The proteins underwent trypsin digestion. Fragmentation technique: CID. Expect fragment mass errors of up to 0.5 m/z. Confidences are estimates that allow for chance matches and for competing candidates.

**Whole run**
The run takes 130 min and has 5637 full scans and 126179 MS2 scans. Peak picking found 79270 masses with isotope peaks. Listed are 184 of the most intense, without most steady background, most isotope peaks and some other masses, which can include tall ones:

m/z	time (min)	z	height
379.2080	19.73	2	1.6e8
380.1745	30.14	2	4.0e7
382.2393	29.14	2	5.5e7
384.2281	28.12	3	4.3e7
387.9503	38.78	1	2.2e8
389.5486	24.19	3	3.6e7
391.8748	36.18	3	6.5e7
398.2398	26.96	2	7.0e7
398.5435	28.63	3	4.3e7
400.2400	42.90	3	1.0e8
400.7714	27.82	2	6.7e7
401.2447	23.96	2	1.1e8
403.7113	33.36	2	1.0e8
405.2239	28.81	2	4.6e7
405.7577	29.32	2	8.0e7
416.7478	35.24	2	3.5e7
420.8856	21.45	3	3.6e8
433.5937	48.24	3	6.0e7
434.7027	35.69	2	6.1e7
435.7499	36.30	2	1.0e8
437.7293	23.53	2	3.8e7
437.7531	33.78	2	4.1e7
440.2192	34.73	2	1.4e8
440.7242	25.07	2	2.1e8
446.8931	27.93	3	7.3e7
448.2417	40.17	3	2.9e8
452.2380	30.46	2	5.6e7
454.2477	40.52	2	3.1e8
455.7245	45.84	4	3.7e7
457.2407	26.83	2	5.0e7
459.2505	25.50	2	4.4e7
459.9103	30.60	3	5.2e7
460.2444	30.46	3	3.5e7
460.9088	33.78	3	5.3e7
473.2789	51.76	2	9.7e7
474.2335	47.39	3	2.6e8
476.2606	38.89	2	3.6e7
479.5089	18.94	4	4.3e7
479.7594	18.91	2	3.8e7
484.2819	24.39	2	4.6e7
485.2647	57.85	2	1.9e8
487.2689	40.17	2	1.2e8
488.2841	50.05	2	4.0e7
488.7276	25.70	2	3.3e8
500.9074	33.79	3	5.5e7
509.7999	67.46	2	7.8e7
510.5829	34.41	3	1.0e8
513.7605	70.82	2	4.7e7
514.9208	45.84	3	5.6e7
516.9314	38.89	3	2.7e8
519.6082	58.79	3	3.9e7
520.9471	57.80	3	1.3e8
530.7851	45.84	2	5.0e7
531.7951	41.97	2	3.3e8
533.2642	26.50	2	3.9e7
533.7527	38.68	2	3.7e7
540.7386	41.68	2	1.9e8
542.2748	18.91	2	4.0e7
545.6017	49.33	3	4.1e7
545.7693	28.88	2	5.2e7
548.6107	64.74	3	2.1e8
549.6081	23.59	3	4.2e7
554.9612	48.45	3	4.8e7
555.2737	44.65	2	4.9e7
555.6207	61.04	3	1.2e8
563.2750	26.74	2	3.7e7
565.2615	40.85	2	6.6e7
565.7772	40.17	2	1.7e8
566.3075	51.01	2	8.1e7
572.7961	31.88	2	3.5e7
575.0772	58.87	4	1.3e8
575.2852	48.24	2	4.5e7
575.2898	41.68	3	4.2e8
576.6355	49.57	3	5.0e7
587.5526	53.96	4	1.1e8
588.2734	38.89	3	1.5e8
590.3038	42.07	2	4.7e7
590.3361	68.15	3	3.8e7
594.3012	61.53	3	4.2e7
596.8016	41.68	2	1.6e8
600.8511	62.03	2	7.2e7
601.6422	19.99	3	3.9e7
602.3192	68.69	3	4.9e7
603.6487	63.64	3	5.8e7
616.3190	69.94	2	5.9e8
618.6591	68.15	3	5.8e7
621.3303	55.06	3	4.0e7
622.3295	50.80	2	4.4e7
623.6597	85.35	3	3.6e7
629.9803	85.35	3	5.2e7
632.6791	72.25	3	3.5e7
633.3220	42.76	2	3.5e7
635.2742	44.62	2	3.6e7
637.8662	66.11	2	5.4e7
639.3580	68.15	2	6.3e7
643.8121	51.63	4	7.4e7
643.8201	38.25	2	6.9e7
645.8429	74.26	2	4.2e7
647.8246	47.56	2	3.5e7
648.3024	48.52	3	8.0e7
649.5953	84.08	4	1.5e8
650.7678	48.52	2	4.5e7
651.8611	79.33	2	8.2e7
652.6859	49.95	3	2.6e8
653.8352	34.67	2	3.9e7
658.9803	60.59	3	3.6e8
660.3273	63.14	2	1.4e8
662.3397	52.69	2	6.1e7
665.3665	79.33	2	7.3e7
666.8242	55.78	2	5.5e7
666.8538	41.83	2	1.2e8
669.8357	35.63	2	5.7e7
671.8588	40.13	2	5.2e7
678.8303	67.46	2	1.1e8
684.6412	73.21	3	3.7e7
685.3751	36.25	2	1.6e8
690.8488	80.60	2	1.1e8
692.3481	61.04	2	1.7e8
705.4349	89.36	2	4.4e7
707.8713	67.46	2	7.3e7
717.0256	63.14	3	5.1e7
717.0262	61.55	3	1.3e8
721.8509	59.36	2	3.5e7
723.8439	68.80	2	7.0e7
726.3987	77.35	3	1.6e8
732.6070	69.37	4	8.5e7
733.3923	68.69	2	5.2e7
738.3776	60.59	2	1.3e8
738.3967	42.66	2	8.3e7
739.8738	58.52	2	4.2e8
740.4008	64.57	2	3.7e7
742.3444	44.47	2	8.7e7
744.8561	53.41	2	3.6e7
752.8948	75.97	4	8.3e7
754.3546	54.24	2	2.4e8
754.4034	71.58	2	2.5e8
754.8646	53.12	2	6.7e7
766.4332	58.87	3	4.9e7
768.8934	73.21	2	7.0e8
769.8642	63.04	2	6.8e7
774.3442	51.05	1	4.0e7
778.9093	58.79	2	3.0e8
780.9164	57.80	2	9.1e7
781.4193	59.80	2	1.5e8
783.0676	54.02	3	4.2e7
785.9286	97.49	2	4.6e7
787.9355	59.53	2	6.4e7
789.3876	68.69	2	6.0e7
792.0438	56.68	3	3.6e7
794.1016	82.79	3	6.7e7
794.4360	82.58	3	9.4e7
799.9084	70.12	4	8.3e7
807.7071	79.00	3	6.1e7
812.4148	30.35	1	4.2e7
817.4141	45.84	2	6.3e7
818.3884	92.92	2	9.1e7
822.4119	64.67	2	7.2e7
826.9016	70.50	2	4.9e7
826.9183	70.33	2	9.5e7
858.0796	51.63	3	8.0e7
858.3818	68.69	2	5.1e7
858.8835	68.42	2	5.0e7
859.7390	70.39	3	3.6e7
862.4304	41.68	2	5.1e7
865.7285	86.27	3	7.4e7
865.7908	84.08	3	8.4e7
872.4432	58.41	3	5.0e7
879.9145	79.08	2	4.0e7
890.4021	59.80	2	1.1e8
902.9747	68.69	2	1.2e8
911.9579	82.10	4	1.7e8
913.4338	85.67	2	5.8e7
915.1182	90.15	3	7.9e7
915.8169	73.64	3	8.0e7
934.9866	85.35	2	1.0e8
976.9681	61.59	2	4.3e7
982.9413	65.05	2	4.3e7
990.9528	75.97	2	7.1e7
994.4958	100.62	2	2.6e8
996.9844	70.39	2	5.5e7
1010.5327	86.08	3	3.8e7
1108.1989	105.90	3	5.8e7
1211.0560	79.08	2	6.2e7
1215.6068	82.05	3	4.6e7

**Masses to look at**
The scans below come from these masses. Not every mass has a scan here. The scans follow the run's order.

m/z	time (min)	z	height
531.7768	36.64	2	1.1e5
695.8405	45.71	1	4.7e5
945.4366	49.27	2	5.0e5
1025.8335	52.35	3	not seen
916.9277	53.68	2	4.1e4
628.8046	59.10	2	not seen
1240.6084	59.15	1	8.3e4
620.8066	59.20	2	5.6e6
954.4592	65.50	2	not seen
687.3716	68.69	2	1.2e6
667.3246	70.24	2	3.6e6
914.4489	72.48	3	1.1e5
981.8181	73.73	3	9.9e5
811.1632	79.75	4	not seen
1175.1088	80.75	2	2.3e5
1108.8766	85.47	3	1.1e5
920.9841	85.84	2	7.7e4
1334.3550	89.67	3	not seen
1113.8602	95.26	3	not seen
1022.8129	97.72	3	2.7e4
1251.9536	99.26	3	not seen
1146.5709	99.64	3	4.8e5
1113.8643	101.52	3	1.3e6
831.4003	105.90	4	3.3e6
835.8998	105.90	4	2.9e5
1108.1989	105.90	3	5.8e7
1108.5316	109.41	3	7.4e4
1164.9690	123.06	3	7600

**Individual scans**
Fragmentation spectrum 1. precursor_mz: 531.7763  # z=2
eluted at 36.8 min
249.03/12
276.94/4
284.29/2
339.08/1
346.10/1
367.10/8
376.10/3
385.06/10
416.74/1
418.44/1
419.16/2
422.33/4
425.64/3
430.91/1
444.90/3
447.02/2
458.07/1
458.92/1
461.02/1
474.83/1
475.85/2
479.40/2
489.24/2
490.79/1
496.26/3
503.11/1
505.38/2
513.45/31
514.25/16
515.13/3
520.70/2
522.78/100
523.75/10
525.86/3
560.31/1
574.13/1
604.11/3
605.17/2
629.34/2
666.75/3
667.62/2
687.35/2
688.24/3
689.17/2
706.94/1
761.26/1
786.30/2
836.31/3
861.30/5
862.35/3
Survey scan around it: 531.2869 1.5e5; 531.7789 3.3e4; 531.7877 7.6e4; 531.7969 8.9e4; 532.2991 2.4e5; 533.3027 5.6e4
Peptide candidates: {"FEVIDKPQS": 0.80, "none of these": 0.20}
Fragment assignments: b2 276.94, b3 376.10, b5 604.11, b6++ 367.10, a2 249.03, y7-H2O++ or y7-NH3++ 385.06, precursor-H2O++ 522.78

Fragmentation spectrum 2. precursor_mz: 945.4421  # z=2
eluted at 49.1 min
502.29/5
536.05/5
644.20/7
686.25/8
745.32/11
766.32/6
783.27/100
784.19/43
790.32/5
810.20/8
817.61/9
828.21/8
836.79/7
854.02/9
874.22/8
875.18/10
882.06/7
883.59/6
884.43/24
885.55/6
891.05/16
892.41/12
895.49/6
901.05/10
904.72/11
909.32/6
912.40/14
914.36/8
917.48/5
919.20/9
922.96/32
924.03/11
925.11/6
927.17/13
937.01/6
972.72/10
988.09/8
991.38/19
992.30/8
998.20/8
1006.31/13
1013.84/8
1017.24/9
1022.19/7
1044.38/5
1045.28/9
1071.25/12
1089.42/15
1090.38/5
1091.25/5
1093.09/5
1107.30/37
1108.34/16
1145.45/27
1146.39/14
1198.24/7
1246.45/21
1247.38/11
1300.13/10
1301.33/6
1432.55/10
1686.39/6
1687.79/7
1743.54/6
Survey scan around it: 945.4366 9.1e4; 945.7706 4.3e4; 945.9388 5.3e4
Peptide candidates: {"AAADEWTTC(+57.02)TPPSGLQGK": 0.99}
Fragment assignments: y5 502.29, y7 686.25, y8 783.27, y9 884.43, y10 1044.38, y11 1145.45, y12 1246.45, y13 1432.55, y16++ 874.22, b6 644.20, b7 745.32, b9 1006.31, b10 1107.30, b17 1743.54, y8-NH3 766.32, y17-H2O++ 901.05, b8-H2O 828.21, b10-H2O 1089.42, y8 iso1 784.19, y9 iso1 885.55, b10-H2O iso1 1090.38, b10 iso1 1108.34, y11 iso1 1146.39, y12 iso1 1247.38

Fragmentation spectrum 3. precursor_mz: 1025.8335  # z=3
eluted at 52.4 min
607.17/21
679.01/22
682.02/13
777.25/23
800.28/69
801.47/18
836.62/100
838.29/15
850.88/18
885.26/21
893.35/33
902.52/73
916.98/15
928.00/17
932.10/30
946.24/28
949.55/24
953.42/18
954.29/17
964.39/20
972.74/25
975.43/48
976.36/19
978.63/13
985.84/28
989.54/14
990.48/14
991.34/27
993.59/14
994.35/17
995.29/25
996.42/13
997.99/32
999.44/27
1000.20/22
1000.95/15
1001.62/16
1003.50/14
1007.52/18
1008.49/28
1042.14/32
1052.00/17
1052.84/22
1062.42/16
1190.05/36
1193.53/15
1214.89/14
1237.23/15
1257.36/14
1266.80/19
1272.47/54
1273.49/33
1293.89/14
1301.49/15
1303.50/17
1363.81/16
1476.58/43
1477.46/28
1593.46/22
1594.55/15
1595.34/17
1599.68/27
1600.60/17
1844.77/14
Peptide candidates: {"RSNSVDTGPSSSLSTPTEPLSPTSSLGEER": 0.90}
Fragment assignments: y7 777.25, y9 975.43, y10 1062.42, y12 1272.47, y15 1599.68, y15++ 800.28, y16++ 850.88, y19++ 994.35, y25++ 1266.80, b15 1476.58, b17++ 838.29, b18++ 902.52, b20++ 1007.52, b24++ 1193.53, b25++ 1237.23, b18-H2O++ 893.35, b21-H2O++ 1042.14, y9 iso1 976.36, y12 iso1 1273.49, b15 iso1 1477.46, y15 iso1 1600.60

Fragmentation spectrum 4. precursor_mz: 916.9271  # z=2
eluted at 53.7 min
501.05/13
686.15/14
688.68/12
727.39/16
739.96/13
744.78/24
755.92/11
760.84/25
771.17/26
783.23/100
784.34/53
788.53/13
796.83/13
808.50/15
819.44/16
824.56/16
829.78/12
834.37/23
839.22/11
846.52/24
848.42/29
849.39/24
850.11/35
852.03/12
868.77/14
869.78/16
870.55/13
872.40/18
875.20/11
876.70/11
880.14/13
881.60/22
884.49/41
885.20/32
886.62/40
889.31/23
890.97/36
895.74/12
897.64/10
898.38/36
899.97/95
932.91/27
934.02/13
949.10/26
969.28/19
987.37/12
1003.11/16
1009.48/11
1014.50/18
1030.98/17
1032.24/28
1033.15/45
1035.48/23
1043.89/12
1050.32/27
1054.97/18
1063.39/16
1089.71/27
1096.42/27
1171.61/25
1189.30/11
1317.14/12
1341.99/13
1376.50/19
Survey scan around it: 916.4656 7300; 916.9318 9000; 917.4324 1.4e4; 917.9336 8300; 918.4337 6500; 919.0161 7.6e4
Compared with scan 2, this peptide measures about 57.03 Da lighter. The peaks in common include scan 2's y7, y8 and y9. Moved by the same mass: that scan's b9 to 949.10, b10 to 1050.32, y10 to 987.37.
Peptide candidates: {"AAADEWTTCTPPSGLQGK": 0.80, "none of these": 0.20}
Fragment assignments: y7 686.15, y8 783.23, y9 884.49, y10 987.37, y17++ 881.60, b9 949.10, b10 1050.32, b10-H2O 1032.24, y8 iso1 784.34

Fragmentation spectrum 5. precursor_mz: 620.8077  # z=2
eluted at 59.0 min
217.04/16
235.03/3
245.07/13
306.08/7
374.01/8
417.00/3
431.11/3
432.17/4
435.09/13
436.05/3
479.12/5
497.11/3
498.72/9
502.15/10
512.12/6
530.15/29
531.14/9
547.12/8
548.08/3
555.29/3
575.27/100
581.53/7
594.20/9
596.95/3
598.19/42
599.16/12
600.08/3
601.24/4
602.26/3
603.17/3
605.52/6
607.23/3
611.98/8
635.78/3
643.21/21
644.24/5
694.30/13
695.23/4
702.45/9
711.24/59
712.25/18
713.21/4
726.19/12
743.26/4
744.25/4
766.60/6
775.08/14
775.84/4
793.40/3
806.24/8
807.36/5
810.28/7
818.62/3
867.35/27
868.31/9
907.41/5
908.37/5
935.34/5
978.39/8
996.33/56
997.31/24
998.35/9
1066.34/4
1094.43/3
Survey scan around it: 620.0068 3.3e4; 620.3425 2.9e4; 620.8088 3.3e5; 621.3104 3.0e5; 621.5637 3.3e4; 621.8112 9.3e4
Peptide candidates: {"MIEGVLYEMR": 0.99}
Fragment assignments: y2 306.08, y3 435.09, y4 598.19, y5 711.24, y6 810.28, y7 867.35, y8 996.33, y8++ 498.72, y9++ 555.29, b2 245.07, b3 374.01, b4 431.11, b5 530.15, b6 643.21, b7 806.24, b8 935.34, b9 1066.34, y3-H2O 417.00, y5-NH3 694.30, y8-H2O 978.39, b5-H2O 512.12, a2 217.04, a5 502.15, a8 907.41, y3 iso1 436.05, b5 iso1 531.14, y4 iso1 599.16, b6 iso1 644.24, y5-NH3 iso1 695.23, y5 iso1 712.25, b7 iso1 807.36, y7 iso1 868.31, y8 iso1 997.31

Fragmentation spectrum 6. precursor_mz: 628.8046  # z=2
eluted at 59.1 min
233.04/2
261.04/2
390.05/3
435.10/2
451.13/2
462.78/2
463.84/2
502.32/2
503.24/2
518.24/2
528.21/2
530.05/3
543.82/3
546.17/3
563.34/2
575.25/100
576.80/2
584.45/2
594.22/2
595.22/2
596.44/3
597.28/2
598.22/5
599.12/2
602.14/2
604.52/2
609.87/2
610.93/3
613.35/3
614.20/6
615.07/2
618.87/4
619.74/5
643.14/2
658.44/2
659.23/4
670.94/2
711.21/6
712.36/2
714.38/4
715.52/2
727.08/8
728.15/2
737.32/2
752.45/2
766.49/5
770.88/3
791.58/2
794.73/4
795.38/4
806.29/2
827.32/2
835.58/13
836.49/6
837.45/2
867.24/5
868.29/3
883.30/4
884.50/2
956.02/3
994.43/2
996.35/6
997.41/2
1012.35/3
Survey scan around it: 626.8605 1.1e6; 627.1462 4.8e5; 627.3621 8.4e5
Compared with scan 5, this peptide measures about 15.99 Da heavier. The peaks in common include scan 5's y3, y4, y5, y7 and y8. Shifted by that mass: that scan's b2 to 261.04, b3 to 390.05, b5 to 546.17, b6 to 659.23.
Peptide candidates: {"M(+15.99)IEGVLYEMR": 0.80, "MIEGVLYEM(+15.99)R": 0.10}
The peaks do not settle the modification site.
Fragment assignments, taking the likeliest candidate: y3 435.10, y4 598.22, y5 711.21, y7 867.24, y8 996.35, b2 261.04, b3 390.05, b5 546.17, b6 659.23, precursor-H2O++ 619.74, y4 iso1 599.12, y5 iso1 712.36, y7 iso1 868.29, y8 iso1 997.41

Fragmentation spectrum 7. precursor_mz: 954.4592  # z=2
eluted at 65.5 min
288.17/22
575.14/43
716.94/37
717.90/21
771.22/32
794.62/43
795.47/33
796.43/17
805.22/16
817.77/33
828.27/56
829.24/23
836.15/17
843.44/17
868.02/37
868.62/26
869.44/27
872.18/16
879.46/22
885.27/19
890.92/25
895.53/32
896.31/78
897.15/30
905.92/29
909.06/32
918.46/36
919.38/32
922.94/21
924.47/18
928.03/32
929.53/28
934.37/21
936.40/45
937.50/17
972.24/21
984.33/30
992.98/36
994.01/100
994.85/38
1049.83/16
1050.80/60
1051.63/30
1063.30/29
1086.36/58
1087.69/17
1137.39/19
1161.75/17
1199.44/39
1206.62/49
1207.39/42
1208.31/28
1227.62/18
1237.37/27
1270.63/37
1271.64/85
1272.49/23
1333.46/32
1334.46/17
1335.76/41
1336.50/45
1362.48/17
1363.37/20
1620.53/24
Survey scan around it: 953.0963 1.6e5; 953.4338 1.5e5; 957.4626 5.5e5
Peptide candidates: {"FLGNNYLEEGPVGN(+0.98)DIR": 0.95}
Fragment assignments: y2 288.17, y5 575.14, y7 771.22, y8 828.27, y10 1086.36, y11 1199.44, y12 1362.48, b10 1137.39, b12 1333.46, b15 1620.53, b7-NH3 805.22, b8-NH3 934.37, b9-NH3 1063.30, y8 iso1 829.24, b12 iso1 1334.46

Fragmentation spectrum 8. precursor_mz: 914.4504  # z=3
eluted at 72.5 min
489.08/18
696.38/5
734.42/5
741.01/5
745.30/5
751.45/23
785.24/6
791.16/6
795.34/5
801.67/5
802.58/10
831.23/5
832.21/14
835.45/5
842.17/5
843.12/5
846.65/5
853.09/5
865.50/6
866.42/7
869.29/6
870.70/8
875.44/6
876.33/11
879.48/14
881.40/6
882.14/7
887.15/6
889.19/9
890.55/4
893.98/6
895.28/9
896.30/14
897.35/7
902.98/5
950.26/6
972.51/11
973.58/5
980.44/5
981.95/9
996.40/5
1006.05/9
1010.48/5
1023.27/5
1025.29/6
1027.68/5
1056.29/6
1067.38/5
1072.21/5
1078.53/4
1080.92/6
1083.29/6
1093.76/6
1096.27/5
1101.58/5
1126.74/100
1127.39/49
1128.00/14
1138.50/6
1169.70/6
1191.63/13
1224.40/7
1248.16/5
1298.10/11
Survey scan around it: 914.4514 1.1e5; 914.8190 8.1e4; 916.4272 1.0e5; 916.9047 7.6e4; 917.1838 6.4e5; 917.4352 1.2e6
Peptide candidates: {"DPFEPPDAPDKPIVEDVTSNSMLVK at M+1": 0.80, "none of these": 0.20}
Fragment assignments: y8 879.48, y18++ 972.51, y21++ 1126.74, b4 489.08, b8 869.29, b16++ 882.14, b18++ 981.95, b23++ 1248.16, b24++ 1298.10

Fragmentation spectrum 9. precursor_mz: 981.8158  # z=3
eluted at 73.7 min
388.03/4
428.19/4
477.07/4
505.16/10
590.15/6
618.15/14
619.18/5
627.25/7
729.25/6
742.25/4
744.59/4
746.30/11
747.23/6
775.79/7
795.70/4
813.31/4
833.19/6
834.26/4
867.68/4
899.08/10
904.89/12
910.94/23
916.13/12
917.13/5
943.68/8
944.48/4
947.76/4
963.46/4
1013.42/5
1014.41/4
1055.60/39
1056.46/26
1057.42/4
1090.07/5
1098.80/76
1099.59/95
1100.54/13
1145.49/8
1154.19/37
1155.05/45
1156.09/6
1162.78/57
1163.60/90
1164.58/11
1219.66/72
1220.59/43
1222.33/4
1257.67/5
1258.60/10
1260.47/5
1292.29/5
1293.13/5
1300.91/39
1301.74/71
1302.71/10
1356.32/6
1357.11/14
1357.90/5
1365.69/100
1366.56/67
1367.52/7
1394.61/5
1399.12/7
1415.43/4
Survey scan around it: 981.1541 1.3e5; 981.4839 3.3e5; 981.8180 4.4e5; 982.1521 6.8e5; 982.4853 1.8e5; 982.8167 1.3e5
Peptide candidates: {"IVEYLQSYDEITAMTGDGVN(+0.98)DAPALKK at M+1": 0.90}
Fragment assignments: y6 627.25, y7 742.25, y10 1013.42, y18++ 916.13, y20++ 1055.60, y21++ 1098.80, y22++ 1162.78, y23++ 1219.66, y24++ 1300.91, y25++ 1365.69, y25+++ 910.94, b4 505.16, b5 618.15, b6 746.30, b7 833.19, y25-H2O+++ 904.89, b6-NH3 729.25, b16-H2O++ 899.08, y25-NH3++ or y25-H2O++ 1357.11, b5 iso1 619.18, b6 iso1 747.23, b7 iso1 834.26

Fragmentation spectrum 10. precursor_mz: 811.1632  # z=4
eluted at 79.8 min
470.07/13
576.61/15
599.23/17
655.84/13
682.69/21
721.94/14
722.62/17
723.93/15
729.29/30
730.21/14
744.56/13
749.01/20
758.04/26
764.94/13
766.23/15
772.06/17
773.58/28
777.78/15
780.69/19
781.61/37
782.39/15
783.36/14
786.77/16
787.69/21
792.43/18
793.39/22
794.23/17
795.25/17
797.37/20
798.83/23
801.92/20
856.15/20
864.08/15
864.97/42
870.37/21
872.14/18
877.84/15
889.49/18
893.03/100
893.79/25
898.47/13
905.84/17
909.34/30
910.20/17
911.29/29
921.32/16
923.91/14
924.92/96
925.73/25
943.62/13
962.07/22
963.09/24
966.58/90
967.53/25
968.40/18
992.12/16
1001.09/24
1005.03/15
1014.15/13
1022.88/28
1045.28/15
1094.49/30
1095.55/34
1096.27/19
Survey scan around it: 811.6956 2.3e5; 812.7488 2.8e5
Peptide candidates: {"DPQEPIMKEEIFGPVLTVYVYPDDKYR": 0.90}
Fragment assignments: y6 793.39, y15++ 893.03, y16++ 966.58, y23+++ 924.92, b11++ 655.84, b12++ 729.29, b13++ 758.04, b19++ 1094.49

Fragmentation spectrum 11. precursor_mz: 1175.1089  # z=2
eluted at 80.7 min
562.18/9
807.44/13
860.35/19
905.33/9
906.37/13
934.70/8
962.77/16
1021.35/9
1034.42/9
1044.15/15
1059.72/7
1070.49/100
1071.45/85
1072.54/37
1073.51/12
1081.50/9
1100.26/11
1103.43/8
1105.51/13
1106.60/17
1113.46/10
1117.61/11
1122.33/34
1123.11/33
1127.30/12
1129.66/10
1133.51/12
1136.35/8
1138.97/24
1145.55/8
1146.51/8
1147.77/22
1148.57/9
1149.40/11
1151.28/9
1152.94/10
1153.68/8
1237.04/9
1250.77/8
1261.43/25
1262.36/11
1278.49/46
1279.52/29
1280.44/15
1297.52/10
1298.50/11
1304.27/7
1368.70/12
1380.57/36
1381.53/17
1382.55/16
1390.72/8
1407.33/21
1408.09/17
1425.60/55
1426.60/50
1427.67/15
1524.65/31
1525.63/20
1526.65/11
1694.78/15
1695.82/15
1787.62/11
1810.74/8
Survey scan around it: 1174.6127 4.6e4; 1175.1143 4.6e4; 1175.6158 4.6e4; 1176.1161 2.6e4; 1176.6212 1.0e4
Peptide candidates: {"NFYGGN(+0.98)GIVGAQVPLGAGIALAC(+57.02)K at M+1": 0.90}
Fragment assignments: y5 562.18, y9 860.35, y11 1070.49, y13 1297.52, y14 1368.70, y15 1425.60, y16 1524.65, y18 1694.78, y22++ 1044.15, y23++ 1117.61, b13 1278.49, b9-H2O 905.33, b9-NH3 906.37, b11-NH3 1034.42, b13-NH3 1261.43, y11 iso1 1071.45, b13-NH3 iso1 1262.36, b13 iso1 1279.52, y15 iso1 1426.60, y16 iso1 1525.63, y18 iso1 1695.82

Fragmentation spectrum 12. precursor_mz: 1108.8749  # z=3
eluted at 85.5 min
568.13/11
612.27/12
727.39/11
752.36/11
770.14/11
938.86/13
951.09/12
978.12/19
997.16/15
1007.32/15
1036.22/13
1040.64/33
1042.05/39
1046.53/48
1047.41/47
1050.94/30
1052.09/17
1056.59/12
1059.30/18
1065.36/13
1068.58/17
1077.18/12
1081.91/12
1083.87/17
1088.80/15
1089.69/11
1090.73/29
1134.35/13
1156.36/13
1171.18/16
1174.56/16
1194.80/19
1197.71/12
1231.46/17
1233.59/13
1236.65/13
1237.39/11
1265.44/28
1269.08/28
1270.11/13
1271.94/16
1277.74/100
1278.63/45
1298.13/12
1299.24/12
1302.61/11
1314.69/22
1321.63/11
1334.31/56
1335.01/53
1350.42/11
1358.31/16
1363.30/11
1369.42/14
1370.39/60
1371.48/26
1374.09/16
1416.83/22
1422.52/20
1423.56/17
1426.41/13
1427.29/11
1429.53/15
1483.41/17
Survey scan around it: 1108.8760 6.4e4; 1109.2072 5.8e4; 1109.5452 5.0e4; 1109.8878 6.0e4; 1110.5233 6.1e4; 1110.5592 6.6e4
Peptide candidates: {"ETGANLAIC(+57.02)QWGFDDEANHLLLQN(+0.98)GLPAVR at M+1": 0.90}
Fragment assignments: y6 612.27, y7 727.39, y11 1194.80, y17++ 938.86, y19++ 1040.64, y21++ 1197.71, y22++ 1277.74, y23++ 1334.31, y25++ 1426.41, y26++ 1483.41, b18++ 997.16, b19++ 1065.36, b8-H2O 752.36

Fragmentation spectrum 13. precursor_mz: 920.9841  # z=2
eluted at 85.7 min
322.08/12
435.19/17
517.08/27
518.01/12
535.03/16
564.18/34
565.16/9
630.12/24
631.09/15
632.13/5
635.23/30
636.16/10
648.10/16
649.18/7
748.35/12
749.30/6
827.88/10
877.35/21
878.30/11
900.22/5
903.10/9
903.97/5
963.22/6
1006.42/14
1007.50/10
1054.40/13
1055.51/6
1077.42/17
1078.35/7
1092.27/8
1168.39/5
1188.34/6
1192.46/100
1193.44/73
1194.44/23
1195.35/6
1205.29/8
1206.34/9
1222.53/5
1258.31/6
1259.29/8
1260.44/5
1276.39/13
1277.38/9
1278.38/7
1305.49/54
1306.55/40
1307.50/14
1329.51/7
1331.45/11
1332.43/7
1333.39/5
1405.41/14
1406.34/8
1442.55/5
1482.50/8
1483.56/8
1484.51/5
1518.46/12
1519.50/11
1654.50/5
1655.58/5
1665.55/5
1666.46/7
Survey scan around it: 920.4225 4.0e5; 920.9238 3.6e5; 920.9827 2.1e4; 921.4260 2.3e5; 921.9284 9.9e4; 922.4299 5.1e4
Peptide candidates: {"WLVLC(+57.02)N(+0.98)PGLAEVIAER": 0.25, "none of these": 0.75}
Fragment assignments: y12 1329.51, y13 1442.55, y15++ 827.88, b9 or y10 1054.40

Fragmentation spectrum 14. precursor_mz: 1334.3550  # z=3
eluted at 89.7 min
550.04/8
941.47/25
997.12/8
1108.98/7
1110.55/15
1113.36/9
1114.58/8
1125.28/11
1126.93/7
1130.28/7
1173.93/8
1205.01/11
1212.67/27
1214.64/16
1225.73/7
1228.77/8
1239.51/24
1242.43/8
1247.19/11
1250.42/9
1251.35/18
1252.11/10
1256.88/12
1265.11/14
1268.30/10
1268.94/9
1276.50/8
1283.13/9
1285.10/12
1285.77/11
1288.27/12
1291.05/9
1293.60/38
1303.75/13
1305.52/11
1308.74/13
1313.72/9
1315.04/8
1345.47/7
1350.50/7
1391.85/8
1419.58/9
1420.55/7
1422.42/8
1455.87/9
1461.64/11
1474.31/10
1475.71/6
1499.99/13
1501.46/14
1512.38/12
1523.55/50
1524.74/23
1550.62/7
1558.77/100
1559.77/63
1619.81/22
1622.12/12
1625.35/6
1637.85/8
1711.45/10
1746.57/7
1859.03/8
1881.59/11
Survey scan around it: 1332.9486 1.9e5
Peptide candidates: {"YRGEEEPFHSVGLPIGLPLSSVIPYTHFDVQFLEK": 0.60, "none of these": 0.40}
Fragment assignments: y12 1523.55, b17++ 941.47, b23++ 1239.51, b24++ 1288.27, b30+++ 1113.36, b32+++ 1205.01, b34+++ 1285.77, b10-H2O 1214.64, b11-H2O 1313.72, y12 iso1 1524.74

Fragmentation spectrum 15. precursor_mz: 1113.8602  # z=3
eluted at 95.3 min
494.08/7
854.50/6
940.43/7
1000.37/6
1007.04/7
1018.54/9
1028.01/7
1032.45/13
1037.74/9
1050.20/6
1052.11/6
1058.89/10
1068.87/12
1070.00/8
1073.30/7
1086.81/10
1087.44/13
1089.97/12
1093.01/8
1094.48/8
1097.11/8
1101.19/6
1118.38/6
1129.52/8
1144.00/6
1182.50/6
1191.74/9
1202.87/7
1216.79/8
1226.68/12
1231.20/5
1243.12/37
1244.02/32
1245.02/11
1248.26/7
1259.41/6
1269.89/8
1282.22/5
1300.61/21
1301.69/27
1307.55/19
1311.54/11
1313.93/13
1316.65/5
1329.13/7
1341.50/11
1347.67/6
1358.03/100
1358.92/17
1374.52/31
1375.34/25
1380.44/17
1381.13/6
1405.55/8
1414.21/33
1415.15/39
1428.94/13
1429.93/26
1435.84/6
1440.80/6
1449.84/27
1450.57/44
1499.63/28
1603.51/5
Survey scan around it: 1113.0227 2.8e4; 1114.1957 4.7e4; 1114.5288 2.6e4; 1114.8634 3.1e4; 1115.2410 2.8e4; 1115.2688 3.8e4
Peptide candidates: {"VEIVAIN(+0.98)DPFIDLNYM(+15.99)VYMFQYDSTHGK": 0.40, "VEIVAINDPFIDLNYM(+15.99)VYMFQYDSTHGK at M+1": 0.35, "VEIVAINDPFIDLN(+0.98)YMVYM(+15.99)FQYDSTHGK": 0.05, "none of these": 0.20}
Fragment assignments, taking the likeliest candidate: y16++ 1007.04, y20++ 1243.12, y21++ 1300.61, y22++ 1358.03, y23++ 1414.21, y24++ 1450.57, y25++ 1499.63, y25+++ 1000.37, b13 1440.80, b19++ 1129.52, b24++ 1449.84

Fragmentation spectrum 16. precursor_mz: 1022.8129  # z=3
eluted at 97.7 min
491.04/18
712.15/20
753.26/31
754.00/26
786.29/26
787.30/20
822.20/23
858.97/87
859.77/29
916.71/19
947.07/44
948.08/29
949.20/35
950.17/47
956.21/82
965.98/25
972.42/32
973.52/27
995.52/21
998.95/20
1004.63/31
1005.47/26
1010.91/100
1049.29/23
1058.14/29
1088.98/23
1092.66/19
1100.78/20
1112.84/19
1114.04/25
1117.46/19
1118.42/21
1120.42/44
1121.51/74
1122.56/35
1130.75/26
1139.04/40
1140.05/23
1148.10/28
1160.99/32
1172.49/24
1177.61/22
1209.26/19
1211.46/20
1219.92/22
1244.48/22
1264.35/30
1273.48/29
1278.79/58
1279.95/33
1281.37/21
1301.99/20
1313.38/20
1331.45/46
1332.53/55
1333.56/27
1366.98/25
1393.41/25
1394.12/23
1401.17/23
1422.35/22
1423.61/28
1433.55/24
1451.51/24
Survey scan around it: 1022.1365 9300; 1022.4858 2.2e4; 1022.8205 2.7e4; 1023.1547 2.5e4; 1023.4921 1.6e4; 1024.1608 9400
Peptide candidates: unidentified

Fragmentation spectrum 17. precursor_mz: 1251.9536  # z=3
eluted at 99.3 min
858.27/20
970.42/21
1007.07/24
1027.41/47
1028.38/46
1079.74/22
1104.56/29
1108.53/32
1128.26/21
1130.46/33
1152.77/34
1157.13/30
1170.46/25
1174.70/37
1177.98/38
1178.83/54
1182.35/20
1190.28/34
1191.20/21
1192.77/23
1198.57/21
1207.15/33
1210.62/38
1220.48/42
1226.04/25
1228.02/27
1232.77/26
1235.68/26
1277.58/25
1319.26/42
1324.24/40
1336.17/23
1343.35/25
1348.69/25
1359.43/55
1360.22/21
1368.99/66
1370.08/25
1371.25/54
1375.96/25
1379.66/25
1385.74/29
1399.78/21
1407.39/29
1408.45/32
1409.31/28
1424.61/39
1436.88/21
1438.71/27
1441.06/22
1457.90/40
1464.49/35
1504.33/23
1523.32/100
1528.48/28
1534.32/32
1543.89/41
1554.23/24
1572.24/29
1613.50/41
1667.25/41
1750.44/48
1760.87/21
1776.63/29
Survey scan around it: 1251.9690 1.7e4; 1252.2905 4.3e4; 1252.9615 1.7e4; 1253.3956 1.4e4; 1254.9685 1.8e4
Peptide candidates: {"LNALNGLLEGSNSLSC(+57.02)VSSELTDTSYGPNLLEGLSK at M+1": 0.60, "LNALN(+0.98)GLLEGSNSLSC(+57.02)VSSELTDTSYGPNLLEGLSK": 0.20, "none of these": 0.20}
The extra dalton could be deamidation or an isotope peak.
Fragment assignments, taking the likeliest candidate: y9 970.42, y10 1027.41, y12 1277.58, y23++ 1235.68, y25++ 1336.17, y27++ 1408.45, b22++ 1130.46, b28++ 1441.06, b30++ 1554.23, y26++ or b14-NH3 1379.66

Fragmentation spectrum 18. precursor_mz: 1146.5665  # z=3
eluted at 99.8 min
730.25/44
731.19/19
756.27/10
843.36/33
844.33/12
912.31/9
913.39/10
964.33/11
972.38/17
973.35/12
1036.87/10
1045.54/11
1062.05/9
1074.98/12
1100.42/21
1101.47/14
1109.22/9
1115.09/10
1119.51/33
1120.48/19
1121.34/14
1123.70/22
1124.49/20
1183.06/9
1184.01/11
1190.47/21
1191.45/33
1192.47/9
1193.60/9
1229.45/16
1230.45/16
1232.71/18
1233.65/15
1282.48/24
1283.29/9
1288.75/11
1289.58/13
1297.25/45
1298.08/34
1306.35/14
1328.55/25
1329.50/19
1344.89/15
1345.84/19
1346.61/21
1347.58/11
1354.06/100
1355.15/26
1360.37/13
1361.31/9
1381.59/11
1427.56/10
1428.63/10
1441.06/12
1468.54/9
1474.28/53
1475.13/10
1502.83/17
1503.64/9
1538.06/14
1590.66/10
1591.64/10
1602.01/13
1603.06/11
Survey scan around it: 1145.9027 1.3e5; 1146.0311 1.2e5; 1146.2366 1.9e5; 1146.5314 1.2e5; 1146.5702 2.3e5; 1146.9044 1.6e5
Peptide candidates: {"SAIRDNNPVVMLEN(+0.98)ELMYGVAFELPAEAQSK at M+1": 0.60, "SAIRDN(+0.98)NPVVMLENELMYGVAFELPAEAQSK at M+1": 0.25}
Fragment assignments, taking the likeliest candidate: y7 730.25, y8 843.36, y9 972.38, y10 1119.51, y11 1190.47, y12 1289.58, y13 1346.61, b17++ 964.33, b23++ 1297.25, b24++ 1354.06, b27++ 1502.83, b28++ 1538.06, y13-H2O 1328.55, b20-H2O++ 1115.09, y7 iso1 731.19, y8 iso1 844.33, y9 iso1 973.35, y13-H2O iso1 1329.50, y13 iso1 1347.58

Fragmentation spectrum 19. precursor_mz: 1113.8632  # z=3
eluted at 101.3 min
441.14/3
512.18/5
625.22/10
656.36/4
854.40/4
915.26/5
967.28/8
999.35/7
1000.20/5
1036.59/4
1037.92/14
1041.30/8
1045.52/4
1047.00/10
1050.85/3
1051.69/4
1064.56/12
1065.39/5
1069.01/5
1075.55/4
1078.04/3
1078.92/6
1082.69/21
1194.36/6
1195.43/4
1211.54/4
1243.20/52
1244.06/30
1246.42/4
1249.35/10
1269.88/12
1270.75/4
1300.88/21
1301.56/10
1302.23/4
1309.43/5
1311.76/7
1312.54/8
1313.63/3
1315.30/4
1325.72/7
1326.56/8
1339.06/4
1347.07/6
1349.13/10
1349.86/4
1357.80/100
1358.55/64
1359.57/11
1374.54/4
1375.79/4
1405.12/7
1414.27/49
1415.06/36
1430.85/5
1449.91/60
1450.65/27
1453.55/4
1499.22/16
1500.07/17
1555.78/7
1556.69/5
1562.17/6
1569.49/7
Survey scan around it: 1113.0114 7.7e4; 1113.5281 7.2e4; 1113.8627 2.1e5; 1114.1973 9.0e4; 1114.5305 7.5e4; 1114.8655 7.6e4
Peptide candidates: {"VEIVAINDPFIDLNYM(+15.99)VYMFQYDSTHGK at M+1": 0.90}
Fragment assignments: y9 1082.69, y17++ 1064.56, y20++ 1243.20, y21++ 1300.88, y22++ 1357.80, y23++ 1414.27, y24++ 1449.91, y25++ 1499.22, y26++ 1555.78, b4 441.14, b6 625.22, b8 854.40, b11 1211.54, b12 1326.56, b25++ 1500.07, y11-H2O 1358.55, b22-H2O++ 1339.06, y11-H2O iso1 1359.57

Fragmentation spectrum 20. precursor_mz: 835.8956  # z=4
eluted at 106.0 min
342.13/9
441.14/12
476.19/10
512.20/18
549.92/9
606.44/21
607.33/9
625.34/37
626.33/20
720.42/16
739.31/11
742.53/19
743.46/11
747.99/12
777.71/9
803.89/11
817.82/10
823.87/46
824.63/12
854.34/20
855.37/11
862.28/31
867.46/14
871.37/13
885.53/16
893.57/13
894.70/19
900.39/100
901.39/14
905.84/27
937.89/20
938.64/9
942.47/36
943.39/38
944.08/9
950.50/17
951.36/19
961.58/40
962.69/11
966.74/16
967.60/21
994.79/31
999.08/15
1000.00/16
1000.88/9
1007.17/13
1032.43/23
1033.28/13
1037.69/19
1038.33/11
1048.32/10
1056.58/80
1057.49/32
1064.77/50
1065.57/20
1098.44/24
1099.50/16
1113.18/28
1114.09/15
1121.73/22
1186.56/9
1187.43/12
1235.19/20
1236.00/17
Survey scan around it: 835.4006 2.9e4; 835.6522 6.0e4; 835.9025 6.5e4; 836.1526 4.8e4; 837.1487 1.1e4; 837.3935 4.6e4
Peptide candidates: {"VEIVAINDPFIDLN(+0.98)YM(+15.99)VYMFQYDSTHGK at M+1": 0.85, "none of these": 0.15}
Fragment assignments: y14++ 893.57, y17++ 1064.77, y18++ 1121.73, y22+++ 905.84, y23+++ 943.39, b3 342.13, b4 441.14, b5 512.20, b6 625.34, b7 739.31, b8 854.34, b9 951.36, b10 1098.44, b8 iso1 855.37, b10 iso1 1099.50

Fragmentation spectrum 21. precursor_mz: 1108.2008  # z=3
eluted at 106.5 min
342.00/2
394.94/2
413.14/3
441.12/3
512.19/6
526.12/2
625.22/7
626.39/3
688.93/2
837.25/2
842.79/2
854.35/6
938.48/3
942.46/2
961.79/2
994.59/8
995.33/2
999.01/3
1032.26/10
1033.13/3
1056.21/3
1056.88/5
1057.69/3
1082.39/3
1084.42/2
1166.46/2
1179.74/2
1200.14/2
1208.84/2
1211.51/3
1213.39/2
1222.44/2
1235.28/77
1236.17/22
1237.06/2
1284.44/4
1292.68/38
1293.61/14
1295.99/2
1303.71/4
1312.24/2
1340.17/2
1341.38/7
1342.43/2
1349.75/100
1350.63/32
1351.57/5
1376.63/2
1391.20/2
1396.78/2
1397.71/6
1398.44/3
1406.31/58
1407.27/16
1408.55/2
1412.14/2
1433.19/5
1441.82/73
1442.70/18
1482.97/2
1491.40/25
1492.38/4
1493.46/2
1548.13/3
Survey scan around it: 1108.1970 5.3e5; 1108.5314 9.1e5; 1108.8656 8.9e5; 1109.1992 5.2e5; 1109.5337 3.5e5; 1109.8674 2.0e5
Peptide candidates: {"VEIVAINDPFIDLNYMVYMFQYDSTHGK": 0.90}
Fragment assignments: y9 1082.39, y11 1376.63, y16++ 999.01, y20++ 1235.28, y21++ 1292.68, y22++ 1349.75, y23++ 1406.31, y24++ 1441.82, y25+++ 994.59, y26+++ 1032.26, b4 441.12, b6 625.22, b8 854.35, b11 1211.51, a4 413.14, y25++ or b25++ 1491.40, b6 iso1 626.39

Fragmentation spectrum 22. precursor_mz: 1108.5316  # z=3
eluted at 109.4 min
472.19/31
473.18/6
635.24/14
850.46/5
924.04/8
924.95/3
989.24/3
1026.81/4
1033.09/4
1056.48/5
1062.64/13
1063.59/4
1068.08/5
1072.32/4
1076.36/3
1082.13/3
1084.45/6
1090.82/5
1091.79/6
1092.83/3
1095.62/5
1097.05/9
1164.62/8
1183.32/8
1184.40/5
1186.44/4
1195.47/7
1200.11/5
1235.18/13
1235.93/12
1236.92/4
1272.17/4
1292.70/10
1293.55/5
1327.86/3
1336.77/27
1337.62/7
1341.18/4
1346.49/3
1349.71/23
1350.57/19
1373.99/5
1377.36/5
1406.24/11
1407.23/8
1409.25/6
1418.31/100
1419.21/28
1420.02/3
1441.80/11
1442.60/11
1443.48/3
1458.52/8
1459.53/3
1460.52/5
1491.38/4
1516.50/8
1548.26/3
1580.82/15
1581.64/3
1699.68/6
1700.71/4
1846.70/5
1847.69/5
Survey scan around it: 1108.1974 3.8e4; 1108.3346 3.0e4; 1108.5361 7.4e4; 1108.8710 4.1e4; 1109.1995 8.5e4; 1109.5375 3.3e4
Peptide candidates: {"VEIVAINDPFIDLNYMVYMFQYDSTHGK at M+1": 0.85, "none of these": 0.15}
Fragment assignments: y17++ 1056.48, y20++ 1235.18, y21++ 1292.70, y22++ 1349.71, y23++ 1406.24, y24++ 1441.80, y25++ 1491.38, y10-H2O 1195.47

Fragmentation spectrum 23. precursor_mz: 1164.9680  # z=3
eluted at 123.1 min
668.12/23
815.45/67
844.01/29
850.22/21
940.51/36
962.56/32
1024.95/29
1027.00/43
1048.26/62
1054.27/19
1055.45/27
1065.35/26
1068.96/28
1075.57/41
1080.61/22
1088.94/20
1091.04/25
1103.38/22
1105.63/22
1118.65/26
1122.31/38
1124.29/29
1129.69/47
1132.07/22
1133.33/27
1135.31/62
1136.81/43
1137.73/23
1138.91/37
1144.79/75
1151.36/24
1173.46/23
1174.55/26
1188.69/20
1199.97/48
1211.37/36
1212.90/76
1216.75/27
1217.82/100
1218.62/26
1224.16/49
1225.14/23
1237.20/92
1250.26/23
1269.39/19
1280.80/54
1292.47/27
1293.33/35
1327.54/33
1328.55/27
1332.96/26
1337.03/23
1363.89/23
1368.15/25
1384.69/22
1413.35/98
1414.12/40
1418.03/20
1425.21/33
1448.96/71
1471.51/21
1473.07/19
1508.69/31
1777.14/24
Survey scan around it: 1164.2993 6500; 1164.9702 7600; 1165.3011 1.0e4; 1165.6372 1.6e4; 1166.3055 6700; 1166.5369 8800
Peptide candidates: {"LPDSALAGLAYSNLVYDWVKAAVLFGVVNTVAR": 0.90}
Fragment assignments: y8 815.45, y9 962.56, y10 1075.57, y11 1174.55, y19++ 1054.27, y22++ 1211.37, y25++ 1384.69, y26++ 1413.35, y27++ 1448.96, b19++ 1024.95, b26++ 1368.15, b27++ 1418.03, b22-H2O++ 1151.36, b20++ or y31-H2O+++ 1088.94

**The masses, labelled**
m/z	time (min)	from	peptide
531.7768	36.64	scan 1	FEVIDKPQS (uncertain)
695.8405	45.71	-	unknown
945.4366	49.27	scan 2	AAADEWTTC(+57.02)TPPSGLQGK
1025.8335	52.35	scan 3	RSNSVDTGPSSSLSTPTEPLSPTSSLGEER
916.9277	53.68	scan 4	AAADEWTTCTPPSGLQGK (uncertain)
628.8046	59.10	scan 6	M(+15.99)IEGVLYEMR (site uncertain)
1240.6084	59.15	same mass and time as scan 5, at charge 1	MIEGVLYEMR
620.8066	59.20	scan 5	MIEGVLYEMR
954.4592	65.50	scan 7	FLGNNYLEEGPVGN(+0.98)DIR
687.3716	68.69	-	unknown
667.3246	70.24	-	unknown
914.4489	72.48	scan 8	DPFEPPDAPDKPIVEDVTSNSMLVK at M+1 (uncertain)
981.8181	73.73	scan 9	IVEYLQSYDEITAMTGDGVN(+0.98)DAPALKK at M+1
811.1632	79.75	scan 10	DPQEPIMKEEIFGPVLTVYVYPDDKYR
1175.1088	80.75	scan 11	NFYGGN(+0.98)GIVGAQVPLGAGIALAC(+57.02)K at M+1
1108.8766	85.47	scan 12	ETGANLAIC(+57.02)QWGFDDEANHLLLQN(+0.98)GLPAVR at M+1
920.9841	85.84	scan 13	WLVLC(+57.02)N(+0.98)PGLAEVIAER (only a guess)
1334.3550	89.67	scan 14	YRGEEEPFHSVGLPIGLPLSSVIPYTHFDVQFLEK (uncertain)
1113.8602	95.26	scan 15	VEIVAIN(+0.98)DPFIDLNYM(+15.99)VYMFQYDSTHGK (modification uncertain)
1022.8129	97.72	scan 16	unknown
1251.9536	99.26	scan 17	LNALNGLLEGSNSLSC(+57.02)VSSELTDTSYGPNLLEGLSK at M+1 (uncertain)
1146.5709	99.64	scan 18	SAIRDNNPVVMLEN(+0.98)ELMYGVAFELPAEAQSK at M+1 (uncertain)
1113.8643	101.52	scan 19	VEIVAINDPFIDLNYM(+15.99)VYMFQYDSTHGK at M+1
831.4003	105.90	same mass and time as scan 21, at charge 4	VEIVAINDPFIDLNYMVYMFQYDSTHGK
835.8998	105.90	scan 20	VEIVAINDPFIDLN(+0.98)YM(+15.99)VYMFQYDSTHGK at M+1
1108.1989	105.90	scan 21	VEIVAINDPFIDLNYMVYMFQYDSTHGK
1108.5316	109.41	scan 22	VEIVAINDPFIDLNYMVYMFQYDSTHGK at M+1
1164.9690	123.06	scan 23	LPDSALAGLAYSNLVYDWVKAAVLFGVVNTVAR